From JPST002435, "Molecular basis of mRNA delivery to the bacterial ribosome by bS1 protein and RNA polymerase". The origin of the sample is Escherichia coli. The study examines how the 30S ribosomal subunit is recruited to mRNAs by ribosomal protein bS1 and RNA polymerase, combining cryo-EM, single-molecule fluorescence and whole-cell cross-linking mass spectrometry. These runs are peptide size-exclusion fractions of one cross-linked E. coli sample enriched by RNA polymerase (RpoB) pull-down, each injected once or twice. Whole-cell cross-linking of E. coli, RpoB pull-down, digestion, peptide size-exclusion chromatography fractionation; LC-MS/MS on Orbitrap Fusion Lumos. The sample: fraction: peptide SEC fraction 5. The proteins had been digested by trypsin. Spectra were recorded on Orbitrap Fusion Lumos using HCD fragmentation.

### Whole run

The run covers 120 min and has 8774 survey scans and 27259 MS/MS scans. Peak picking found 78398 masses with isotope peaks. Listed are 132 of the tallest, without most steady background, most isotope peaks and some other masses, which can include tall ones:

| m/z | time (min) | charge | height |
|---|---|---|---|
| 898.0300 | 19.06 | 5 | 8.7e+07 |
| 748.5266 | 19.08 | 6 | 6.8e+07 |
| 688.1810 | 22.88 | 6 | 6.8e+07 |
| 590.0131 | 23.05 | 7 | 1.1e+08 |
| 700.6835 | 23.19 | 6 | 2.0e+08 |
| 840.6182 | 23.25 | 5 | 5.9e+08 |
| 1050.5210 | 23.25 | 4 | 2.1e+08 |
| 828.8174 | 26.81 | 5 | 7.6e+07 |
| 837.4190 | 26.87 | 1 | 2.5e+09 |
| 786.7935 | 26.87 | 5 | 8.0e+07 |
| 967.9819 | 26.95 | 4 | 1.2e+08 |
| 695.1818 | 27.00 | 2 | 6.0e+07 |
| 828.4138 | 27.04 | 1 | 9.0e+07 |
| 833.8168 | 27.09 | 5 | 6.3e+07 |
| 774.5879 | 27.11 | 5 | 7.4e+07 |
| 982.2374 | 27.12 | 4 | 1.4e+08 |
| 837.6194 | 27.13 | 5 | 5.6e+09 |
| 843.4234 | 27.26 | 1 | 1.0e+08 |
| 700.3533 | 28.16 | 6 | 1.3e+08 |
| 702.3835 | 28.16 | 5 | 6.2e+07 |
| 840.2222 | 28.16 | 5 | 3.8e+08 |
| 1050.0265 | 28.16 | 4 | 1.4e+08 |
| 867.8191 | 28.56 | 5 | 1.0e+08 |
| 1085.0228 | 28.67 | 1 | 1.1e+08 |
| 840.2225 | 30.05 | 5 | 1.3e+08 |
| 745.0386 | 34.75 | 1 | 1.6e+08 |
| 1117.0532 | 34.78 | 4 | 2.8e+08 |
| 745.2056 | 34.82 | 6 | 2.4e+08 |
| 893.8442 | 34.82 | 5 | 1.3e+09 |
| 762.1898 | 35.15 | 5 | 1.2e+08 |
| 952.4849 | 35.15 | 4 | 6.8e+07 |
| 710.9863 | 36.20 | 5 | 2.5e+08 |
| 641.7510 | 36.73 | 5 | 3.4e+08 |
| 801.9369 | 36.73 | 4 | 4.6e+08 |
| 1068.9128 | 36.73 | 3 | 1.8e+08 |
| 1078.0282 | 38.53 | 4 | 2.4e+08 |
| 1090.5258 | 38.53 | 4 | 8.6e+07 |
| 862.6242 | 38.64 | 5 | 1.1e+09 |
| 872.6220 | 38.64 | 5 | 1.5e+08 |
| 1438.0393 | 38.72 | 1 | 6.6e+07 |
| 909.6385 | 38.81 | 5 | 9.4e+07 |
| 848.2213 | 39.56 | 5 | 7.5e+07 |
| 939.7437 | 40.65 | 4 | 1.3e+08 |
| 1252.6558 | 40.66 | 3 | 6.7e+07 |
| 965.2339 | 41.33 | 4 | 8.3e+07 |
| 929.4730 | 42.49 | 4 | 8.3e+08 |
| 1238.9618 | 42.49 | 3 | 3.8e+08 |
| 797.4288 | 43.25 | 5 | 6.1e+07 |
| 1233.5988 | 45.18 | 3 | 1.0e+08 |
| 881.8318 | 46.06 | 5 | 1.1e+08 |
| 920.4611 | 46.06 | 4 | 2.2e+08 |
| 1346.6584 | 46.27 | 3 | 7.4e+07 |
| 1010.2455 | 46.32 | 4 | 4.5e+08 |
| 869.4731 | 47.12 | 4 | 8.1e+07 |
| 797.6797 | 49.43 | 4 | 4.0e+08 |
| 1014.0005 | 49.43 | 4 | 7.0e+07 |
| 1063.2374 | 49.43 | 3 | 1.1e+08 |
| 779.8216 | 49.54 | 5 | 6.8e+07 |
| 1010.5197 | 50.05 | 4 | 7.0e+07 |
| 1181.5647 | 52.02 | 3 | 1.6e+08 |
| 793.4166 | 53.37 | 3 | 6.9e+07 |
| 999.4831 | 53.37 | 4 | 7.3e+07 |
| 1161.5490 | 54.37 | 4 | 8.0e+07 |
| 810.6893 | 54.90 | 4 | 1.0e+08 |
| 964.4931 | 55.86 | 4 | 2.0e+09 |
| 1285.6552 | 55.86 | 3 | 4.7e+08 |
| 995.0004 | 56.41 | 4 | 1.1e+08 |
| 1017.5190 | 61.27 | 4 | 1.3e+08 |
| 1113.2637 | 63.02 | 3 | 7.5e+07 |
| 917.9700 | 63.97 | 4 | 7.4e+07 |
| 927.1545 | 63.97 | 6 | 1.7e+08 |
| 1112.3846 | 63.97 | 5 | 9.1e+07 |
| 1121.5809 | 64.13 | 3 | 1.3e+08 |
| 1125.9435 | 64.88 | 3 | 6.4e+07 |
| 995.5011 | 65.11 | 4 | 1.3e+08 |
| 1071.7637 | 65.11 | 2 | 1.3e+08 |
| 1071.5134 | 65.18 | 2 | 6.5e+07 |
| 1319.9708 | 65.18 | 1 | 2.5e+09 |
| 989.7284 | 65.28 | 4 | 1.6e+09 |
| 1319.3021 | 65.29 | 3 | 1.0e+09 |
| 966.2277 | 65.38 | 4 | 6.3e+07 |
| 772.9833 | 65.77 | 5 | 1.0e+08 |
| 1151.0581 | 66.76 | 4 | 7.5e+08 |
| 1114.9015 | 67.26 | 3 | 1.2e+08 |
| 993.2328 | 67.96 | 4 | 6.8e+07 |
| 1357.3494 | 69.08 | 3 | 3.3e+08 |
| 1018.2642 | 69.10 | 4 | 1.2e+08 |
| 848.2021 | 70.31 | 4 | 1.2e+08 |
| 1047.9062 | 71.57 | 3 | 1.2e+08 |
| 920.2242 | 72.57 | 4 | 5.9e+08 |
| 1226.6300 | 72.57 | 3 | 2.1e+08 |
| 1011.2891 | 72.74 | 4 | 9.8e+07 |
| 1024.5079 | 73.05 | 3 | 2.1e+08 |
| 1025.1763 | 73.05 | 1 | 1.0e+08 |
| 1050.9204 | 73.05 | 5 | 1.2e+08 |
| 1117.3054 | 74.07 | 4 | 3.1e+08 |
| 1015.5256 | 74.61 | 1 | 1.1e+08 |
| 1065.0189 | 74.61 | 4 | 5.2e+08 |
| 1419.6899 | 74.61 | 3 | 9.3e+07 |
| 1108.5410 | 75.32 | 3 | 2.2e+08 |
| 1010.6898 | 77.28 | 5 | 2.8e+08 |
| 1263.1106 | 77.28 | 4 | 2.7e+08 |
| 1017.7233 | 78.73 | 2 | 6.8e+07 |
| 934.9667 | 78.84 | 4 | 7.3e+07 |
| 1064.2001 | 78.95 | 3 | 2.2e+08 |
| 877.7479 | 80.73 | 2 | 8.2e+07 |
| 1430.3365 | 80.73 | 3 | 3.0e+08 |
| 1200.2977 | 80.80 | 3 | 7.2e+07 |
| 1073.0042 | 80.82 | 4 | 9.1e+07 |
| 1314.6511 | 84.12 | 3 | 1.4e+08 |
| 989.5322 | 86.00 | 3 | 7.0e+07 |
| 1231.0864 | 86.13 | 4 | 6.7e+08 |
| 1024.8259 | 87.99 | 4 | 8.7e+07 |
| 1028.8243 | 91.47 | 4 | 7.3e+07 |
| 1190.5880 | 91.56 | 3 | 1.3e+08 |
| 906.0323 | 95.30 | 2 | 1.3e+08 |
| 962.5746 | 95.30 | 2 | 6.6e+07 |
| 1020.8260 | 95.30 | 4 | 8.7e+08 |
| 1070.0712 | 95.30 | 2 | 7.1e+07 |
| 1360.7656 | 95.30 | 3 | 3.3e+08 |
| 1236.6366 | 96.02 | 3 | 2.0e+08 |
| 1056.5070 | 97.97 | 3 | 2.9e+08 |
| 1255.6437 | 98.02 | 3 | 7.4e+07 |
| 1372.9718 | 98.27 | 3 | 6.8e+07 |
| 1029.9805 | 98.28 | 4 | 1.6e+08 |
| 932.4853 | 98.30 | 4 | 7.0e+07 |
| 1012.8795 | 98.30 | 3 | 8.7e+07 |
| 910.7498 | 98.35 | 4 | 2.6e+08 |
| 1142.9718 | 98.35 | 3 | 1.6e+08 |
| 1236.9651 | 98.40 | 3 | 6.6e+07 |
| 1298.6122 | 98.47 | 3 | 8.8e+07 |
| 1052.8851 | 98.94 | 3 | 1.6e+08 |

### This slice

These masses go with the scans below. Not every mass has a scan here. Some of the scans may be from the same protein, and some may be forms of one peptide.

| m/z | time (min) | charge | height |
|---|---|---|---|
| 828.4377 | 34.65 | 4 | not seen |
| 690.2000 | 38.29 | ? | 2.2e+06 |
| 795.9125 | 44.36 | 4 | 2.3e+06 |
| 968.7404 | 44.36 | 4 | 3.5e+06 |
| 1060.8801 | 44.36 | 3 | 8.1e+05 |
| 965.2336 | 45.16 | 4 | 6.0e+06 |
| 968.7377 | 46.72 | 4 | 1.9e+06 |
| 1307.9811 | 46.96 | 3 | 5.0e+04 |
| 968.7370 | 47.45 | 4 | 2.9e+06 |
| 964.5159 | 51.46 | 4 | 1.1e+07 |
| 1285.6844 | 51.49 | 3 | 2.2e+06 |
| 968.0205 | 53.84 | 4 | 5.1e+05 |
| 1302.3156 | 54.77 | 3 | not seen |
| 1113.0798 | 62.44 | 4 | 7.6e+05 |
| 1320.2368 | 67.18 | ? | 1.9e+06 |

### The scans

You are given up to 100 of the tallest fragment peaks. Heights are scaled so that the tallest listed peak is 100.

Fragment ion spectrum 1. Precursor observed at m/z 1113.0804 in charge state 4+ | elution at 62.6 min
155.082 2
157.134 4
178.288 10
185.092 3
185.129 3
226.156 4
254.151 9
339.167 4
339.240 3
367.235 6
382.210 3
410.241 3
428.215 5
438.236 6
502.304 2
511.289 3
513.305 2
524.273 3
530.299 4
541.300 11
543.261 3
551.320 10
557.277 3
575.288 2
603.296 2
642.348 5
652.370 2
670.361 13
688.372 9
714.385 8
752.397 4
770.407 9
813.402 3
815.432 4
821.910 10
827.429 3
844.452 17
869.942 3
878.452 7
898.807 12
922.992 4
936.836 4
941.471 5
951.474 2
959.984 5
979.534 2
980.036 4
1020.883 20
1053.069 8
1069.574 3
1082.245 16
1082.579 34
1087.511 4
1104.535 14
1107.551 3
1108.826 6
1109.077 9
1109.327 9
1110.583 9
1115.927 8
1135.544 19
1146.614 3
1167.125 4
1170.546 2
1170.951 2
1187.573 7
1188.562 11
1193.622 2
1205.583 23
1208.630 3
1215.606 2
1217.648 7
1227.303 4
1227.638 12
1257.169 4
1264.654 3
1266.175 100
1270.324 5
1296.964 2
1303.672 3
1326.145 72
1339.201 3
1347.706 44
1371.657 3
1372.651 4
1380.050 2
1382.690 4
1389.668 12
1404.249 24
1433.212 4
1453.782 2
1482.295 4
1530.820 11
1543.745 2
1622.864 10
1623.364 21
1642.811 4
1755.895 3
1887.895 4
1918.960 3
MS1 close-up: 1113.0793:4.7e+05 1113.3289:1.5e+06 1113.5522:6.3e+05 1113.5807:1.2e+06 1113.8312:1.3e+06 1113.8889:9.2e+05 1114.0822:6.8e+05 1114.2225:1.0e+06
Interpreted peaks: y10 = 1146.614, y16^2 = 922.992, y17^2 +L = 979.534, y18^2 +F = 1053.069, y19^2 +D = 1110.583, y20^2 +L = 1167.125, y21^2 +T = 1217.648, y22^2 +P = 1266.175, y22^3 = 844.452, y23^2 +Y = 1347.706, y23^3 = 898.807, y24^2 +I = 1404.249, y25^2 +V = 1453.782, y26^2 +G = 1482.295, y27^2 +P = 1530.820, y27^3 = 1020.883, y29^2 +PS = 1622.864, y29^3 = 1082.245, y30^3 +T = 1115.927, y33^3 +GNY = 1227.303, y35^3 +TQ = 1303.672, b2 +AI = 185.129, b4 +EN = 428.215, b5 +L = 541.300, b6 +T = 642.348, b7 +Q = 770.407, b8 +G = 827.429, b9 +N = 941.471, b10 +Y = 1104.535, b11 +T = 1205.583, b13 +PS = 1389.668, b15 +PG = 1543.745, b16 +V = 1642.811, b17 +I = 1755.895, b18 +Y = 1918.960, y22-H2O^2 = 1257.169, y23-NH3^2 = 1339.201, b5-NH3 = 524.273, b7-H2O = 752.397, b10-NH3 = 1087.511, b11-H2O = 1187.573, b11-NH3 = 1188.562, b13-H2O = 1371.657, b13-NH3 = 1372.651, a2 = 157.134, a5 = 513.305, parent-NH3^4 = 1108.826, int(PG) = 155.082, int(PS) = 185.092, int(PGV) = 254.151, int(PSPG) = 339.167, int(PGVI) = 367.235, int(PSPGV) = 438.236, int(PGVIY) = 530.299, int(PSPGVI) = 551.320, y17^2 M+1 = 980.036, y29^3 M+1 = 1082.579, parent-NH3^4 M+1 = 1109.077, parent-NH3^4 M+2 = 1109.327, y33^3 M+1 = 1227.638, y29^2 M+1 = 1623.364
Leading candidate: AIENLTQGNYTPSPGVIYPTLDFLQEQSLITIREEEGGKK (confidence 0.99)
Source protein: Transcriptional regulator YqjI (yqjI, P64588)

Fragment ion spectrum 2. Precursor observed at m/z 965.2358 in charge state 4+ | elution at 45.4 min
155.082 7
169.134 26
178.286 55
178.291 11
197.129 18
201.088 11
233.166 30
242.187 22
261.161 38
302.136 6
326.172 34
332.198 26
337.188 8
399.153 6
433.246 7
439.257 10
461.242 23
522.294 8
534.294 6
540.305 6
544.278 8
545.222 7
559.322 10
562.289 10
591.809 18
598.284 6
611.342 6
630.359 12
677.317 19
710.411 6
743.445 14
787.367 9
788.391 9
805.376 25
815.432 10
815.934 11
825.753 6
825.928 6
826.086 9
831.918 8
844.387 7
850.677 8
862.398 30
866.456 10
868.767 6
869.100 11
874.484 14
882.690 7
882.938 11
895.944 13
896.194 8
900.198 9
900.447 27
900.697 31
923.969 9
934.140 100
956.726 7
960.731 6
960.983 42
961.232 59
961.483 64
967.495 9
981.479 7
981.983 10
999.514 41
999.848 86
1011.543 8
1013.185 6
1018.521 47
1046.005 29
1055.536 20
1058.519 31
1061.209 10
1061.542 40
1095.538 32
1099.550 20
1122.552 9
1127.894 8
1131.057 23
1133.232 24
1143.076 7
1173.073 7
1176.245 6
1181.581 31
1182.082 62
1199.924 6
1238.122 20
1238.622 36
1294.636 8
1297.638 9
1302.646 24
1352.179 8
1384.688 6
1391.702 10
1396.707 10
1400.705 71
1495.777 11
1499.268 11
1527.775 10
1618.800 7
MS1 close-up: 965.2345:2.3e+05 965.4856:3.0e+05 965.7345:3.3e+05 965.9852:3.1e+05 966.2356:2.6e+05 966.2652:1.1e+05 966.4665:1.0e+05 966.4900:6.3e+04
Interpreted peaks: y5 = 559.322, y6 +A = 630.359, y7 +L = 743.445, y8 +M = 874.484, y9 +H = 1011.543, y11^2 +GN = 591.809, y12 +D = 1297.638, y13 +V = 1396.707, y14 +V = 1495.777, y16^2 +HV = 866.456, y17^2 +D = 923.969, y18^2 +D = 981.479, y19^2 +E = 1046.005, y20^2 +V = 1095.538, y21^2 +A = 1131.057, y22^2 +T = 1181.581, y23^2 +I = 1238.122, y23^3 = 825.753, y24^2 +E = 1302.646, y24^3 = 868.767, y25^2 +V = 1352.179, y26^2 +P = 1400.705, y26^3 = 934.140, y28^3 +PV = 999.514, y29^3 +G = 1018.521, y30^3 +Q = 1061.209, y31^3 +D = 1099.550, y32^3 +T = 1133.232, y33^3 +E = 1176.245, y34^3 +A = 1199.924, y34^4 = 900.198, b2 +FL = 261.161, b3 +A = 332.198, b4 +E = 461.242, b5 +T = 562.289, b6 +D = 677.317, b7 +Q = 805.376, b8 +G = 862.398, b10 +PV = 1058.519, b22^2 = 1182.082, y2-H2O = 242.187, y21-NH3^2 = 1122.552, y26-H2O^2 = 1391.702, b5-H2O = 544.278, b7-H2O = 787.367, b8-H2O = 844.387, b22-H2O^2 = 1173.073, a2 = 233.166, a4 = 433.246, a5 = 534.294, parent-H2O^4 = 960.731, parent-NH3^4 = 960.983, int(GP) = 155.082, int(PV-CO) = 169.134, int(PV) = 197.129, int(AE) = 201.088, int(AET) = 302.136, int(PVE) = 326.172, int(PVEI) = 439.257, int(PVPVE) = 522.294, int(PVEIT) = 540.305, int(PVEITA) = 611.342, y23^3 M+1 = 826.086, y24^3 M+1 = 869.100, y34^4 M+1 = 900.447, y34^4 M+2 = 900.697, parent-NH3^4 M+1 = 961.232, parent-NH3^4 M+2 = 961.483, y18^2 M+1 = 981.983, y28^3 M+1 = 999.848, y23^2 M+1 = 1238.622
Leading candidate: FLAETDQGPVPVEITAVEDDHVVVDGNHMLAGQNLK (confidence 0.99)
Source protein: FKBP-type peptidyl-prolyl cis-trans isomerase SlyD (slyD, P0A9L1)

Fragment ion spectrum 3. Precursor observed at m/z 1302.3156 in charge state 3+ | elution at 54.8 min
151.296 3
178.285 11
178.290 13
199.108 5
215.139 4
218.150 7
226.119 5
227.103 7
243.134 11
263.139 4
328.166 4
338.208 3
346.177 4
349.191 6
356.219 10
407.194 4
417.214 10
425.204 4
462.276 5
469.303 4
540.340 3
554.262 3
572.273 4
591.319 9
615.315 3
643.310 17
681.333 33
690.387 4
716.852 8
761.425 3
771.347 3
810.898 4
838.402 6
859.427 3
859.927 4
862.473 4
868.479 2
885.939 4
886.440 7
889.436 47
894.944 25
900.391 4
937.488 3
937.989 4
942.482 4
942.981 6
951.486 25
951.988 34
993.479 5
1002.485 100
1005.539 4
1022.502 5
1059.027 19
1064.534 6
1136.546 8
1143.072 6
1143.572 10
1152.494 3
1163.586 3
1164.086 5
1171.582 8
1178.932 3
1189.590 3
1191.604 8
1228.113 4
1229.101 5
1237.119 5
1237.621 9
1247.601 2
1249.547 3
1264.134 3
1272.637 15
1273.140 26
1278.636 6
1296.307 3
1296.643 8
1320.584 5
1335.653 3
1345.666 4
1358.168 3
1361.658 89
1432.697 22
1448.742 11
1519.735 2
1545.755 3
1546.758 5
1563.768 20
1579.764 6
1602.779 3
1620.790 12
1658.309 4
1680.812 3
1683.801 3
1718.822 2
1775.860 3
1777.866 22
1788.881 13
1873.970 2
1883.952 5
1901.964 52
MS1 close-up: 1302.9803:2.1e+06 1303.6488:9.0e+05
Interpreted peaks: y2 +AK = 218.150, y3 +M = 349.191, y4 +L = 462.276, y5 +E = 591.319, y6 +V = 690.387, y7 +A = 761.425, y8 +T = 862.473, y9 +C(cam) = 1022.502, y10 +N = 1136.546, y12 +PQ = 1361.658, y12^2 = 681.333, y13 +A = 1432.697, y13^2 = 716.852, y14 +F = 1579.764, y15 +T = 1680.812, y16 +P = 1777.866, y16^2 = 889.436, y18^2 +PE = 1002.485, y19^2 +L = 1059.027, y21^2 +PA = 1143.072, y22^2 +G = 1171.582, y23^2 +D = 1229.101, y33^2 = 1718.822, b2 +EL = 243.134, b3 +I = 356.219, b4 +I = 469.303, b5 +A = 540.340, b8 +DNV = 868.479, b9 +H = 1005.539, b11 +GE = 1191.604, b12 +S = 1278.636, b13 +G = 1335.653, b14 +L = 1448.742, b15 +D = 1563.768, b16 +G = 1620.790, b16^2 = 810.898, b17^2 +P = 859.427, b18 +A = 1788.881, b18^2 = 894.944, b19 +L = 1901.964, b19^2 = 951.486, b21^2 +PE = 1064.534, b23^2 +PT = 1163.586, b24^2 +F = 1237.119, b25^2 +A = 1272.637, y18-H2O^2 = 993.479, b3-H2O = 338.208, b15-H2O = 1545.755, b16-H2O = 1602.779, b18-H2O^2 = 885.939, b19-H2O = 1883.952, b19-H2O^2 = 942.482, b19-NH3^2 = 942.981, b24-H2O^2 = 1228.113, b25-NH3^2 = 1264.134, a2 = 215.139, a19 = 1873.970, parent-H2O^3 = 1296.307, parent-NH3^3 = 1296.643, int(PT) = 199.108, int(PQ) = 226.119, int(PE) = 227.103, int(PTF-H2O) = 328.166, int(PTF) = 346.177, int(PTFA) = 417.214, int(PEPT) = 425.204, int(PEPTF) = 572.273, int(PEPTFA) = 643.310, b17^2 M+1 = 859.927, b18-H2O^2 M+1 = 886.440, b19^2 M+1 = 951.988, y21^2 M+1 = 1143.572, b23^2 M+1 = 1164.086, b24^2 M+1 = 1237.621, b25^2 M+1 = 1273.140, b15-H2O M+1 = 1546.758
Leading candidate: ELIIADNVHGESGLDGPALPEPTFAPQNC(cam)TAVELMAK (confidence 0.99)
Source protein: Pyrimidine-specific ribonucleoside hydrolase RihA (rihA, Q8XBL8)

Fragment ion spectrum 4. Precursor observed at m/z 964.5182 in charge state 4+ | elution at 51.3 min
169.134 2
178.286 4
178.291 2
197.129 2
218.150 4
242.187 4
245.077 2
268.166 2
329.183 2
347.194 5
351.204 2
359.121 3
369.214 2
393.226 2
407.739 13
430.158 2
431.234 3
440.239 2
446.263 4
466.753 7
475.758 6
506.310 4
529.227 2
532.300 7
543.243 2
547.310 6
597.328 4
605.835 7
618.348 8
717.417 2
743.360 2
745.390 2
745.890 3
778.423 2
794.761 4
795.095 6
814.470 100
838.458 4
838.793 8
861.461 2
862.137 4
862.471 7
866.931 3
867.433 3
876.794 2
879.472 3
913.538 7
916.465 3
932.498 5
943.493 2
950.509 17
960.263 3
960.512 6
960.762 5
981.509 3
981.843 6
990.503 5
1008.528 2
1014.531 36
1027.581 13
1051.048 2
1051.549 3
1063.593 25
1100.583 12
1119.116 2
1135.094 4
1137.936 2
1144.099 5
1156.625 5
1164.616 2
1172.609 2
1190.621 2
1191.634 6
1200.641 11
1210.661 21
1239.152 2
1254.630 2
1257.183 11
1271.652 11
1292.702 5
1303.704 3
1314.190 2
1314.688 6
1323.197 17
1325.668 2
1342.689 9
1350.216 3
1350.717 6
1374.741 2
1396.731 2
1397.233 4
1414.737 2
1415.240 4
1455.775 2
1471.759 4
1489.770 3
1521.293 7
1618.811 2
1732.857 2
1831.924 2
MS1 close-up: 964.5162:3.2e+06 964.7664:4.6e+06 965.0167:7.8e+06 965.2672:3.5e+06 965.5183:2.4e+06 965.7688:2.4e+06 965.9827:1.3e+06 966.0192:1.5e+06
Interpreted peaks: y2 +AK = 218.150, y3 +E = 347.194, y4 +V = 446.263, y5 +T = 547.310, y6 +A = 618.348, y7 +V = 717.417, y8 +P = 814.470, y8^2 = 407.739, y9 +V = 913.538, y10 +N = 1027.581, y11 +E = 1156.625, y12 +D = 1271.652, y13 +A = 1342.689, y14 +L = 1455.775, y25^2 = 1239.152, y27^2 +PA = 1323.197, y28^2 +F = 1396.731, b4 = 393.226, b5 +L = 506.310, b9 = 778.423, b10 +T = 879.472, b10^2 = 440.239, b11 +A = 950.509, b11^2 = 475.758, b12 +I = 1063.593, b12^2 = 532.300, b13 +F = 1210.661, b13^2 = 605.835, b20^2 = 861.461, b23^2 +EHL = 1051.048, b24^2 +V = 1100.583, b25^2 +S = 1144.099, b26^2 +L = 1200.641, b27^2 +L = 1257.183, b27^3 = 838.458, b28^2 +A = 1292.702, b28^3 = 862.137, b29^2 +D = 1350.216, b30^2 +E = 1414.737, b30^3 = 943.493, b31^2 +N = 1471.759, b31^3 = 981.509, b32^2 +V = 1521.293, b32^3 = 1014.531, y3-H2O = 329.183, y12-NH3 = 1254.630, y13-NH3 = 1325.668, y27-H2O^2 = 1314.190, y27-NH3^2 = 1314.688, b10-H2O^2 = 431.234, b11-H2O = 932.498, b11-H2O^2 = 466.753, b25-H2O^2 = 1135.094, b26-H2O^2 = 1191.634, parent-NH3^4 = 960.263, int(VP-CO) = 169.134, int(VP) = 197.129, int(DE) = 245.077, int(PVA) = 268.166, int(DEN) = 359.121, int(PVAT) = 369.214, int(ADEN) = 430.158, int(PVATVE) = 597.328, b27^3 M+1 = 838.793, b28^3 M+1 = 862.471, parent-NH3^4 M+1 = 960.512, parent-NH3^4 M+2 = 960.762, b31^3 M+1 = 981.843, b23^2 M+1 = 1051.549, b29^2 M+1 = 1350.717, y28^2 M+1 = 1397.233, b30^2 M+1 = 1415.240
Leading candidate: AIAHLGGSATAIFPAGGATGEHLVSLLADENVPVATVEAK (confidence 0.99)
Source protein: ATP-dependent 6-phosphofructokinase isozyme 2 (pfkB, P06999)

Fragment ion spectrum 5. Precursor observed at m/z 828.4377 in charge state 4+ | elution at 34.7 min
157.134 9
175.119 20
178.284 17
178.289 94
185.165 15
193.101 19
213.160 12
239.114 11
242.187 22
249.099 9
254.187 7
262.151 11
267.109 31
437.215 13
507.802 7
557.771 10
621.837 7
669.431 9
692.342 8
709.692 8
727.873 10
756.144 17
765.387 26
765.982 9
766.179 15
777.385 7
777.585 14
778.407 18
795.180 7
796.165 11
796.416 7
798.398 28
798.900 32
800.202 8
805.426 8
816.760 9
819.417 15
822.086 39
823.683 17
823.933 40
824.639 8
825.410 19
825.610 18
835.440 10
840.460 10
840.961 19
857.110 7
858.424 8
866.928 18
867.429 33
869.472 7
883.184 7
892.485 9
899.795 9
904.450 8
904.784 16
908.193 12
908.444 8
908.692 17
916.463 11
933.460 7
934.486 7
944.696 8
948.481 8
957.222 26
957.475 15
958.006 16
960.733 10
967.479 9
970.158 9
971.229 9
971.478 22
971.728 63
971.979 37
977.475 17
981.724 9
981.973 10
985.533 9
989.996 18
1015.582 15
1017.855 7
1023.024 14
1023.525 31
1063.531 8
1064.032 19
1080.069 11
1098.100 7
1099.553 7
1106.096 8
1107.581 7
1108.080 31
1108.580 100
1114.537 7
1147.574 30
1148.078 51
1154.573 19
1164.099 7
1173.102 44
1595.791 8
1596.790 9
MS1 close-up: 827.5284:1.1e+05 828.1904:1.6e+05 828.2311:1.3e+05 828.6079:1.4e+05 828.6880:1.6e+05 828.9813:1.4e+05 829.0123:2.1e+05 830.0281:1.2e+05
Interpreted peaks: y1 +R = 175.119, y2 +S = 262.151, y6 = 692.342, y7 +L = 805.426, y9 +GD = 977.475, y10 +H = 1114.537, y10^2 = 557.771, y15 = 1595.791, y15^2 = 798.398, y16^2 +H = 866.928, y17^2 +V = 916.463, y18^2 +F = 989.996, y19^2 +F = 1063.531, y21^2 +PA = 1147.574, y21^3 = 765.387, y26^3 = 904.450, b2 +KI = 242.187, b7 = 669.431, b11 = 1015.582, b22^2 = 1098.100, b25^3 +HGD = 835.440, parent-NH3^4 = 823.683, y15^2 M+1 = 798.900, parent-NH3^4 M+1 = 823.933, y16^2 M+1 = 867.429, y26^3 M+1 = 904.784, y19^2 M+1 = 1064.032, y21^2 M+1 = 1148.078, y15 M+1 = 1596.790
Leading candidate: KIAATLASTGTPAFFVHPAEALHGDLGMIESR selected as M+2 (confidence 0.90)
Source protein: Arabinose 5-phosphate isomerase GutQ (gutQ, Q8X4S5)

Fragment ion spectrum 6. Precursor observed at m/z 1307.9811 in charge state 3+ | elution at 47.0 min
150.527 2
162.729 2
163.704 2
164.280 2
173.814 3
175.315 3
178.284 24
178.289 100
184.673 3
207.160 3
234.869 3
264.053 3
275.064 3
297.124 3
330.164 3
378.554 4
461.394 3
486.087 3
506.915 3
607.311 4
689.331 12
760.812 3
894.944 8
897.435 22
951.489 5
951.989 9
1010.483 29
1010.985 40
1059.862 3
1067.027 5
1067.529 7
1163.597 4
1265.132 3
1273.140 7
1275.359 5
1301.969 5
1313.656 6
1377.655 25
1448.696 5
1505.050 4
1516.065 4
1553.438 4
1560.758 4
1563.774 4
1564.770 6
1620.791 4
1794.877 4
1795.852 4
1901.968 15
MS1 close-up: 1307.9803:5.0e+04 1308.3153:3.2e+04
Interpreted peaks: y5 = 607.311, y12 = 1377.655, y12^2 = 689.331, y13 +A = 1448.696, y16^2 +PTF = 897.435, y18^2 +PE = 1010.483, y19^2 +L = 1067.027, b15 = 1563.774, b16 +G = 1620.791, b18^2 +PA = 894.944, b19 +L = 1901.968, b19^2 = 951.489, b23^2 = 1163.597, y12-CH4SO = 1313.656, parent-NH3^3 = 1301.969, b19^2 M+1 = 951.989, y18^2 M+1 = 1010.985, y19^2 M+1 = 1067.529, b15 M+1 = 1564.770
Leading candidate: ELIIADNVHGESGLDGPALPEPTFAPQNC(cam)TAVELM(ox)AK selected as M+1 (confidence 0.90)
Source protein: Pyrimidine-specific ribonucleoside hydrolase RihA (rihA, Q8XBL8)

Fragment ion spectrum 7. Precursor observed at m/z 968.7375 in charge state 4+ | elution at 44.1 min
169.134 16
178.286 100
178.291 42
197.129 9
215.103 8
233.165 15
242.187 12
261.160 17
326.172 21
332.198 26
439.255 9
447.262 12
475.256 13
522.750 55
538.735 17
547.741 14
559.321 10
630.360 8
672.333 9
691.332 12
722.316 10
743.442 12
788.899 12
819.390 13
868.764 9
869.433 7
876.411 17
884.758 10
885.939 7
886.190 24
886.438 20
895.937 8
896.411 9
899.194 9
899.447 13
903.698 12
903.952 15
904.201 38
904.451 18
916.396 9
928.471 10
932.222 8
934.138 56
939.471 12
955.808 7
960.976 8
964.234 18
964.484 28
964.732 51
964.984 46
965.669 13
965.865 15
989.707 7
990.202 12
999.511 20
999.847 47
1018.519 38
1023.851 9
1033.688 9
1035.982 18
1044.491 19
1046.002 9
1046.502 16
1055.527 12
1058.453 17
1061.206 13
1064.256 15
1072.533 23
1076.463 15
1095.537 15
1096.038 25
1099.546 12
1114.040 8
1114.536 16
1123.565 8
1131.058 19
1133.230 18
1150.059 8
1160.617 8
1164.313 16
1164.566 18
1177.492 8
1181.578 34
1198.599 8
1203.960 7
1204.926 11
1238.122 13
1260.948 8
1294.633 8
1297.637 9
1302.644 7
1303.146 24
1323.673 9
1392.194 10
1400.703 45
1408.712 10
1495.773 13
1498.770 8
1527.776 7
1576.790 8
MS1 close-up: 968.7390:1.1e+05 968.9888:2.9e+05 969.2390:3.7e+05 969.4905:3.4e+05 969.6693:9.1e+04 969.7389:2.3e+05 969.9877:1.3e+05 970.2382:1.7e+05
Compared with scan 2, the neutral mass is about 14.01 Da heavier. The peaks in common include scan 2's y24^3, y26^2, y26^3, y28^3, y29^3, y30^3, y31^3 and y32^3. Shifted by that mass: scan 2's b4 to 475.256, b6 to 691.332, b7 to 819.390, b8 to 876.411, b10 to 1072.533.
Interpreted peaks: y5 = 559.321, y6 +A = 630.360, y7 +L = 743.442, y12 = 1297.637, y14 +VV = 1495.773, y19^2 = 1046.002, y20^2 +V = 1095.537, y21^2 +A = 1131.058, y22^2 +T = 1181.578, y23^2 +I = 1238.122, y24^2 +E = 1302.644, y24^3 = 868.764, y26^2 +PV = 1400.703, y26^3 = 934.138, y28^2 +PV = 1498.770, y28^3 = 999.511, y29^3 +G = 1018.519, y30^3 +Q = 1061.206, y31^3 +D = 1099.546, y32^3 +T = 1133.230, y33^4 +E(me) = 885.939, y34^4 +A = 903.698, b2 +FL = 261.160, b3 +A = 332.198, b4 +E(me) = 475.256, b6 +TD = 691.332, b7 +Q = 819.390, b8 +G = 876.411, b10 +PV = 1072.533, b34^3 = 1204.926, y2-H2O = 242.187, y26-NH3^2 = 1392.194, a2 = 233.165, a4 = 447.262, parent-H2O^4 = 964.234, parent-NH3^4 = 964.484, int(PVE) = 326.172, int(PVEI) = 439.255, y33^4 M+1 = 886.190, y33^4 M+2 = 886.438, y34^4 M+1 = 903.952, y34^4 M+2 = 904.201, y34^4 M+3 = 904.451, parent-NH3^4 M+1 = 964.732, parent-NH3^4 M+2 = 964.984, y28^3 M+1 = 999.847, y19^2 M+1 = 1046.502, y20^2 M+1 = 1096.038
Leading candidate: FLAE(me)TDQGPVPVEITAVEDDHVVVDGNHMLAGQNLK (confidence 0.85)
Source protein: FKBP-type peptidyl-prolyl cis-trans isomerase SlyD (slyD, P0A9L1)

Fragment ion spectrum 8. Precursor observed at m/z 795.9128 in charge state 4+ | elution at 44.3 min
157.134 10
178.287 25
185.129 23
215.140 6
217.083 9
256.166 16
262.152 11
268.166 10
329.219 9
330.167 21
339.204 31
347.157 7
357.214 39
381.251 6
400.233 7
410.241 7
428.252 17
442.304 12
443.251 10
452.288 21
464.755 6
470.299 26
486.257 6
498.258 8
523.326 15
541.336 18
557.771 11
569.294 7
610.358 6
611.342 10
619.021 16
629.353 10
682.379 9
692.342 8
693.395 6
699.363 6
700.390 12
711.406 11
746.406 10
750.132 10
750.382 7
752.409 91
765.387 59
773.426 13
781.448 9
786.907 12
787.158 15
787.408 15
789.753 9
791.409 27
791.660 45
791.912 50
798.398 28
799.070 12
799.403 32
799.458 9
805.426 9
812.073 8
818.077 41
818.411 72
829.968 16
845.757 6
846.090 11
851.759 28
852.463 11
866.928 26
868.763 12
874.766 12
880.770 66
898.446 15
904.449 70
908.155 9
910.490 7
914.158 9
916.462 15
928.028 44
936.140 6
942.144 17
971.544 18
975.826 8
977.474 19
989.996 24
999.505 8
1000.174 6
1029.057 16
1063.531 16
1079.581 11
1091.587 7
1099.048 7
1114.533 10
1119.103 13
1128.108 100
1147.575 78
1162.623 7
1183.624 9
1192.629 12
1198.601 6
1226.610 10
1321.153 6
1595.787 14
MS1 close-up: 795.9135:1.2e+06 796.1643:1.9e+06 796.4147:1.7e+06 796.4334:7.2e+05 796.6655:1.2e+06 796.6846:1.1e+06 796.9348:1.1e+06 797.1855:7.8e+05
Interpreted peaks: y2 +SR = 262.152, y6 = 692.342, y7 +L = 805.426, y9 +GD = 977.474, y10 +H = 1114.533, y10^2 = 557.771, y15 = 1595.787, y15^2 = 798.398, y16^2 +H = 866.928, y17^2 +V = 916.462, y18^2 +F = 989.996, y19^2 +F = 1063.531, y20^2 +A = 1099.048, y21^2 +P = 1147.575, y21^3 = 765.387, y22^3 +T = 799.070, y23^2 +G = 1226.610, y23^3 = 818.077, y24^3 +T = 851.759, y25^3 +S = 880.770, y26^3 +A = 904.449, y27^3 +L = 942.144, y28^3 +T = 975.826, y29^3 +A = 999.505, b2 +IA = 185.129, b3 +A = 256.166, b4 +T = 357.214, b5 +L = 470.299, b6 +A = 541.336, y7-H2O = 787.408, b4-H2O = 339.204, b5-H2O = 452.288, b6-H2O = 523.326, b7-H2O = 610.358, b8-H2O = 711.406, a2 = 157.134, a4 = 329.219, a5 = 442.304, parent-H2O^4 = 791.409, parent-NH3^4 = 791.660, int(TL) = 215.140, int(STGT) = 347.157, int(PAFFVH) = 699.363, parent-NH3^4 M+1 = 791.912, y22^3 M+1 = 799.403, y23^3 M+1 = 818.411
Leading candidate: IAATLASTGTPAFFVHPAEALHGDLGMIESR (confidence 0.99)
Source protein: Arabinose 5-phosphate isomerase GutQ (gutQ, Q8X4S5)
Another precursor seems to contribute: TDLISVAVEPTDSPVIAQALAGEEIKPGPHK (4+, m/z 796.43): b2 = 217.083, b3 = 330.167, b4 = 443.251, b6 = 629.353, b7 = 700.390, b8 = 799.458, y10 = 1091.587, y11 = 1162.623

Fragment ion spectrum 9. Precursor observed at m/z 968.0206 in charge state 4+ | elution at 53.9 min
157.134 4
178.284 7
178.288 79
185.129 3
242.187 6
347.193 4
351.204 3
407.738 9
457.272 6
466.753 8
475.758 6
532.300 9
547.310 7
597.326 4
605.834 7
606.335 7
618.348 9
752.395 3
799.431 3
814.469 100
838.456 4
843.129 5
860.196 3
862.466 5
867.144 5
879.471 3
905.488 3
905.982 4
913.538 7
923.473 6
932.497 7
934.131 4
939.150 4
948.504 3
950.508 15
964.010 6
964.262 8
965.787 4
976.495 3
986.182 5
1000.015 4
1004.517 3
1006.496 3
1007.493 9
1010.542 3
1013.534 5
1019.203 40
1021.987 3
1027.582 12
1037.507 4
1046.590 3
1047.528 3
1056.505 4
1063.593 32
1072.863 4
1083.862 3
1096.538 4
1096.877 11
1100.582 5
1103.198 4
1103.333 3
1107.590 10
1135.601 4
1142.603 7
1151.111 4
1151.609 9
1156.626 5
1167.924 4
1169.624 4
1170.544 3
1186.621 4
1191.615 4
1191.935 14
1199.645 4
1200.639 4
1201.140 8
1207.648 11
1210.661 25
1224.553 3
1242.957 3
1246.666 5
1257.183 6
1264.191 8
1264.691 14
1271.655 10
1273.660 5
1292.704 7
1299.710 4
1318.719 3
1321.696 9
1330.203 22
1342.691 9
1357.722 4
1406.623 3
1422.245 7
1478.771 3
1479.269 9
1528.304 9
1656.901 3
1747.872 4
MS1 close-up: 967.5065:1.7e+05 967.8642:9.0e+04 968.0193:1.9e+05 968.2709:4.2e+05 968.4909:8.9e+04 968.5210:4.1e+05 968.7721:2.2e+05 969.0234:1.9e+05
Interpreted peaks: y3 +EAK = 347.193, y5 +TV = 547.310, y6 +A = 618.348, y8 +PV = 814.469, y8^2 = 407.738, y9 +V = 913.538, y9^2 = 457.272, y10 +N = 1027.582, y11 +E = 1156.626, y12 +D = 1271.655, y13 +A = 1342.691, y27^2 = 1330.203, b2 +AI = 185.129, b10 = 879.471, b11 +A = 950.508, b11^2 = 475.758, b12 +I = 1063.593, b12^2 = 532.300, b13 +F = 1210.661, b13^2 = 605.834, b24^2 = 1107.590, b25^2 +S = 1151.111, b26^2 +L = 1207.648, b27^2 +L = 1264.191, b27^3 = 843.129, b28^2 +A = 1299.710, b31^2 +DEN = 1478.771, b31^3 = 986.182, b32^2 +V = 1528.304, b32^3 = 1019.203, y27-NH3^2 = 1321.696, b11-H2O = 932.497, b11-H2O^2 = 466.753, a2 = 157.134, int(PVATVE) = 597.326, b13^2 M+1 = 606.335, b25^2 M+1 = 1151.609, b27^2 M+1 = 1264.691, b31^2 M+1 = 1479.269
Leading candidate: AIAHLGGSATAIFPAGGATGE(me)HLVSLLADENVPVATVEAK (confidence 0.30)
Source protein: ATP-dependent 6-phosphofructokinase isozyme 2 (pfkB, P06999), if the peptide is right

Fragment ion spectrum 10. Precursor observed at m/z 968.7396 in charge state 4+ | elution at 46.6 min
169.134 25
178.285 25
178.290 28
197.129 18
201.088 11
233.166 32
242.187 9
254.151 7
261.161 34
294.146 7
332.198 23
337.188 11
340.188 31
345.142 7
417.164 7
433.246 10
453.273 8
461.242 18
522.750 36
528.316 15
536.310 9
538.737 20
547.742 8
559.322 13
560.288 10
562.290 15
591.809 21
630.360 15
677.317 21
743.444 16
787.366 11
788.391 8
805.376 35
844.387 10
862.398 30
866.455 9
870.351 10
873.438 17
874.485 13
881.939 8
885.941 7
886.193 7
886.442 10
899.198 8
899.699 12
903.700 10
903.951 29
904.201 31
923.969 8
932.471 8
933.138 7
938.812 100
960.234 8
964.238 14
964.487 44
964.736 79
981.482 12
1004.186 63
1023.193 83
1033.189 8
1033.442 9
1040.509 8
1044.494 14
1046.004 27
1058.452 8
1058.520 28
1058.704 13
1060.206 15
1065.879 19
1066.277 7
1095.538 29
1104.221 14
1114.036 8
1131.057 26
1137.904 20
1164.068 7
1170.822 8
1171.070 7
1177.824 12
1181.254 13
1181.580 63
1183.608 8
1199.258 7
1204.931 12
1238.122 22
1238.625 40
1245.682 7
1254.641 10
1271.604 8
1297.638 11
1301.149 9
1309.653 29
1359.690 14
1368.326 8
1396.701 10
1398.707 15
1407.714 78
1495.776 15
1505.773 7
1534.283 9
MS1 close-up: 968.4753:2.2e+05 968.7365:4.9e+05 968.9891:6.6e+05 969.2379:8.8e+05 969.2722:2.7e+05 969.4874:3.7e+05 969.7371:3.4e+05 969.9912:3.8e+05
Same precursor as scan 7, but 3 min later. A modification may sit on another residue here, which would move the fragments between the two sites. The peaks in common include that scan's y14, y19^2, y20^2, y21^2, y22^2, y23^2, y33^4 and y34^4.
Interpreted peaks: y5 = 559.322, y6 +A = 630.360, y7 +L = 743.444, y8 +M = 874.485, y11^2 +GNH = 591.809, y12 +D = 1297.638, y13 +V = 1396.701, y14 +V = 1495.776, y16^2 +HV = 866.455, y17^2 +D = 923.969, y18^2 +D = 981.482, y19^2 +E = 1046.004, y20^2 +V = 1095.538, y21^2 +A = 1131.057, y22^2 +T = 1181.580, y23^2 +I = 1238.122, y24^2 +E(me) = 1309.653, y24^3 = 873.438, y26^2 +PV = 1407.714, y26^3 = 938.812, y28^2 +PV = 1505.773, y28^3 = 1004.186, y29^2 +G = 1534.283, y29^3 = 1023.193, y30^3 +Q = 1065.879, y31^3 +D = 1104.221, y32^3 +T = 1137.904, y33^4 +E = 885.941, y34^4 +A = 903.700, b2 +FL = 261.161, b3 +A = 332.198, b4 +E = 461.242, b5 +T = 562.290, b6 +D = 677.317, b7 +Q = 805.376, b8 +G = 862.398, b10 +PV = 1058.520, b12 +PV = 1254.641, b23^2 = 1238.625, y2-H2O = 242.187, y24-NH3^2 = 1301.149, y26-H2O^2 = 1398.707, b7-H2O = 787.366, b8-H2O = 844.387, b10-H2O = 1040.509, a2 = 233.166, a4 = 433.246, parent-H2O^4 = 964.238, parent-NH3^4 = 964.487, int(PV-CO) = 169.134, int(PV) = 197.129, int(AE) = 201.088, int(GPV) = 254.151, int(PVE(me)) = 340.188, int(TDQ) = 345.142, int(AETD) = 417.164, int(PVE(me)I) = 453.273, int(PVPVE(me)) = 536.310, y33^4 M+1 = 886.193, y33^4 M+2 = 886.442, y34^4 M+1 = 903.951, y34^4 M+2 = 904.201, parent-NH3^4 M+1 = 964.736
Leading candidate: FLAETDQGPVPVE(me)ITAVEDDHVVVDGNHMLAGQNLK (confidence 0.90)
Source protein: FKBP-type peptidyl-prolyl cis-trans isomerase SlyD (slyD, P0A9L1)

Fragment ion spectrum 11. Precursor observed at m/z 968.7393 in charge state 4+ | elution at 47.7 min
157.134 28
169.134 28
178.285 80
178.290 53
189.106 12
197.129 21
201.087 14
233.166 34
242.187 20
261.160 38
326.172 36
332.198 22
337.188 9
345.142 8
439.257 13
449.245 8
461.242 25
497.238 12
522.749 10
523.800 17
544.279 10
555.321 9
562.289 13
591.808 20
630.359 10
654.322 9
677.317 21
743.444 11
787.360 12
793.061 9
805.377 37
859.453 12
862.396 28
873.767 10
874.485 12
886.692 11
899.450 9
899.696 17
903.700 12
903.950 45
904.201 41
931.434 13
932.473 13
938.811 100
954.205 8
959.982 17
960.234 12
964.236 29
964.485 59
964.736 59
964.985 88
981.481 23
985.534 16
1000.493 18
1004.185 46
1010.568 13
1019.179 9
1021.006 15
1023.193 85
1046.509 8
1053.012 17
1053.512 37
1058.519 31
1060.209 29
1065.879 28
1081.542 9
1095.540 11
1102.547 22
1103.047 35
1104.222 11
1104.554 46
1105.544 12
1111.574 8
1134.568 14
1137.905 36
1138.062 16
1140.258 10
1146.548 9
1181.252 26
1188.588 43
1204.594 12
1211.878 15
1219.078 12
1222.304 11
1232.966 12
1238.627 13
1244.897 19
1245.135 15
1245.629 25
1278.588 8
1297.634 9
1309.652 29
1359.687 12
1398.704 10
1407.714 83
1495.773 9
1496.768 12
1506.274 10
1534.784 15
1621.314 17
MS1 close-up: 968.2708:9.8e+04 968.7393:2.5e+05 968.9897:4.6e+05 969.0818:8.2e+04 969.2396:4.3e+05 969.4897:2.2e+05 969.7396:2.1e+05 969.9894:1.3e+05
Same precursor as scan 10. A modification may sit on another residue here, which would move the fragments between the two sites. Shared peaks include that scan's y26^2, y26^3, y28^3, y29^3, y30^3, y31^3, y32^3 and y34^4.
Interpreted peaks: y6 = 630.359, y7 +L = 743.444, y8 +M = 874.485, y11^2 +GNH = 591.808, y12 +D = 1297.634, y14 +VV = 1495.773, y18^2 = 981.481, y19^2 +E(me) = 1053.012, y20^2 +V = 1102.547, y21^2 +A = 1138.062, y22^2 +T = 1188.588, y23^2 +I = 1245.135, y24^2 +E = 1309.652, y26^2 +PV = 1407.714, y26^3 = 938.811, y28^3 +PV = 1004.185, y29^3 +G = 1023.193, y30^3 +Q = 1065.879, y31^3 +D = 1104.222, y32^3 +T = 1137.905, y34^3 +AE = 1204.594, y34^4 = 903.700, b2 +FL = 261.160, b3 +A = 332.198, b4 +E = 461.242, b5 +T = 562.289, b6 +D = 677.317, b7 +Q = 805.377, b8 +G = 862.396, b10 +PV = 1058.519, b14 = 1496.768, b23^2 = 1238.627, y2-H2O = 242.187, y26-H2O^2 = 1398.704, b5-H2O = 544.279, b7-H2O = 787.360, a2 = 233.166, parent-H2O^4 = 964.236, parent-NH3^4 = 964.485, int(PV-CO) = 169.134, int(PV) = 197.129, int(AE) = 201.087, int(PVE) = 326.172, int(TDQ) = 345.142, int(PVEI) = 439.257, y34^4 M+1 = 903.950, y34^4 M+2 = 904.201, parent-NH3^4 M+1 = 964.736, parent-NH3^4 M+2 = 964.985, y19^2 M+1 = 1053.512, y20^2 M+1 = 1103.047, y23^2 M+1 = 1245.629
Leading candidate: FLAETDQGPVPVEITAVE(me)DDHVVVDGNHMLAGQNLK (confidence 0.85)
Source protein: FKBP-type peptidyl-prolyl cis-trans isomerase SlyD (slyD, P0A9L1)

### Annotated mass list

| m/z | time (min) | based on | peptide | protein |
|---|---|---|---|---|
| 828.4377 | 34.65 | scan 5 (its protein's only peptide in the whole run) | KIAATLASTGTPAFFVHPAEALHGDLGMIESR selected as M+2 | gutQ (rests on one peptide) |
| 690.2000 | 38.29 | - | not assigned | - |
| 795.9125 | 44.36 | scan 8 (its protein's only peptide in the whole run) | IAATLASTGTPAFFVHPAEALHGDLGMIESR | gutQ (rests on one peptide) |
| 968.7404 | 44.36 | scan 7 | FLAE(me)TDQGPVPVEITAVEDDHVVVDGNHMLAGQNLK | slyD |
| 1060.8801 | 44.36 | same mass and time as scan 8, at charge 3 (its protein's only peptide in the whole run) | IAATLASTGTPAFFVHPAEALHGDLGMIESR | gutQ (rests on one peptide) |
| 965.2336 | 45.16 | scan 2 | FLAETDQGPVPVEITAVEDDHVVVDGNHMLAGQNLK | slyD |
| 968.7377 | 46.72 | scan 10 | FLAETDQGPVPVE(me)ITAVEDDHVVVDGNHMLAGQNLK | slyD |
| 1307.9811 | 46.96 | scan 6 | ELIIADNVHGESGLDGPALPEPTFAPQNC(cam)TAVELM(ox)AK selected as M+1 | rihA |
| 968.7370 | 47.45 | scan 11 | FLAETDQGPVPVEITAVE(me)DDHVVVDGNHMLAGQNLK | slyD |
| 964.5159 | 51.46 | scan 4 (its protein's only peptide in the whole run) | AIAHLGGSATAIFPAGGATGEHLVSLLADENVPVATVEAK | pfkB (rests on one peptide) |
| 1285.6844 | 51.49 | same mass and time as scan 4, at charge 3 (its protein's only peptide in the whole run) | AIAHLGGSATAIFPAGGATGEHLVSLLADENVPVATVEAK | pfkB (rests on one peptide) |
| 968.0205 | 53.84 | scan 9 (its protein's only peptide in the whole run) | AIAHLGGSATAIFPAGGATGE(me)HLVSLLADENVPVATVEAK (only a guess) | pfkB, if the peptide is right (rests on one peptide) |
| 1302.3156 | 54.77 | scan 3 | ELIIADNVHGESGLDGPALPEPTFAPQNC(cam)TAVELMAK | rihA |
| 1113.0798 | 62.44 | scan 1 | AIENLTQGNYTPSPGVIYPTLDFLQEQSLITIREEEGGKK | yqjI |
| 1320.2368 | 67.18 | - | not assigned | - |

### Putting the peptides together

- Scans 5 and 8: 2 peptides of Arabinose 5-phosphate isomerase GutQ (gutQ, Q8X4S5). These scans cover residues 59-90 of its 321 residues.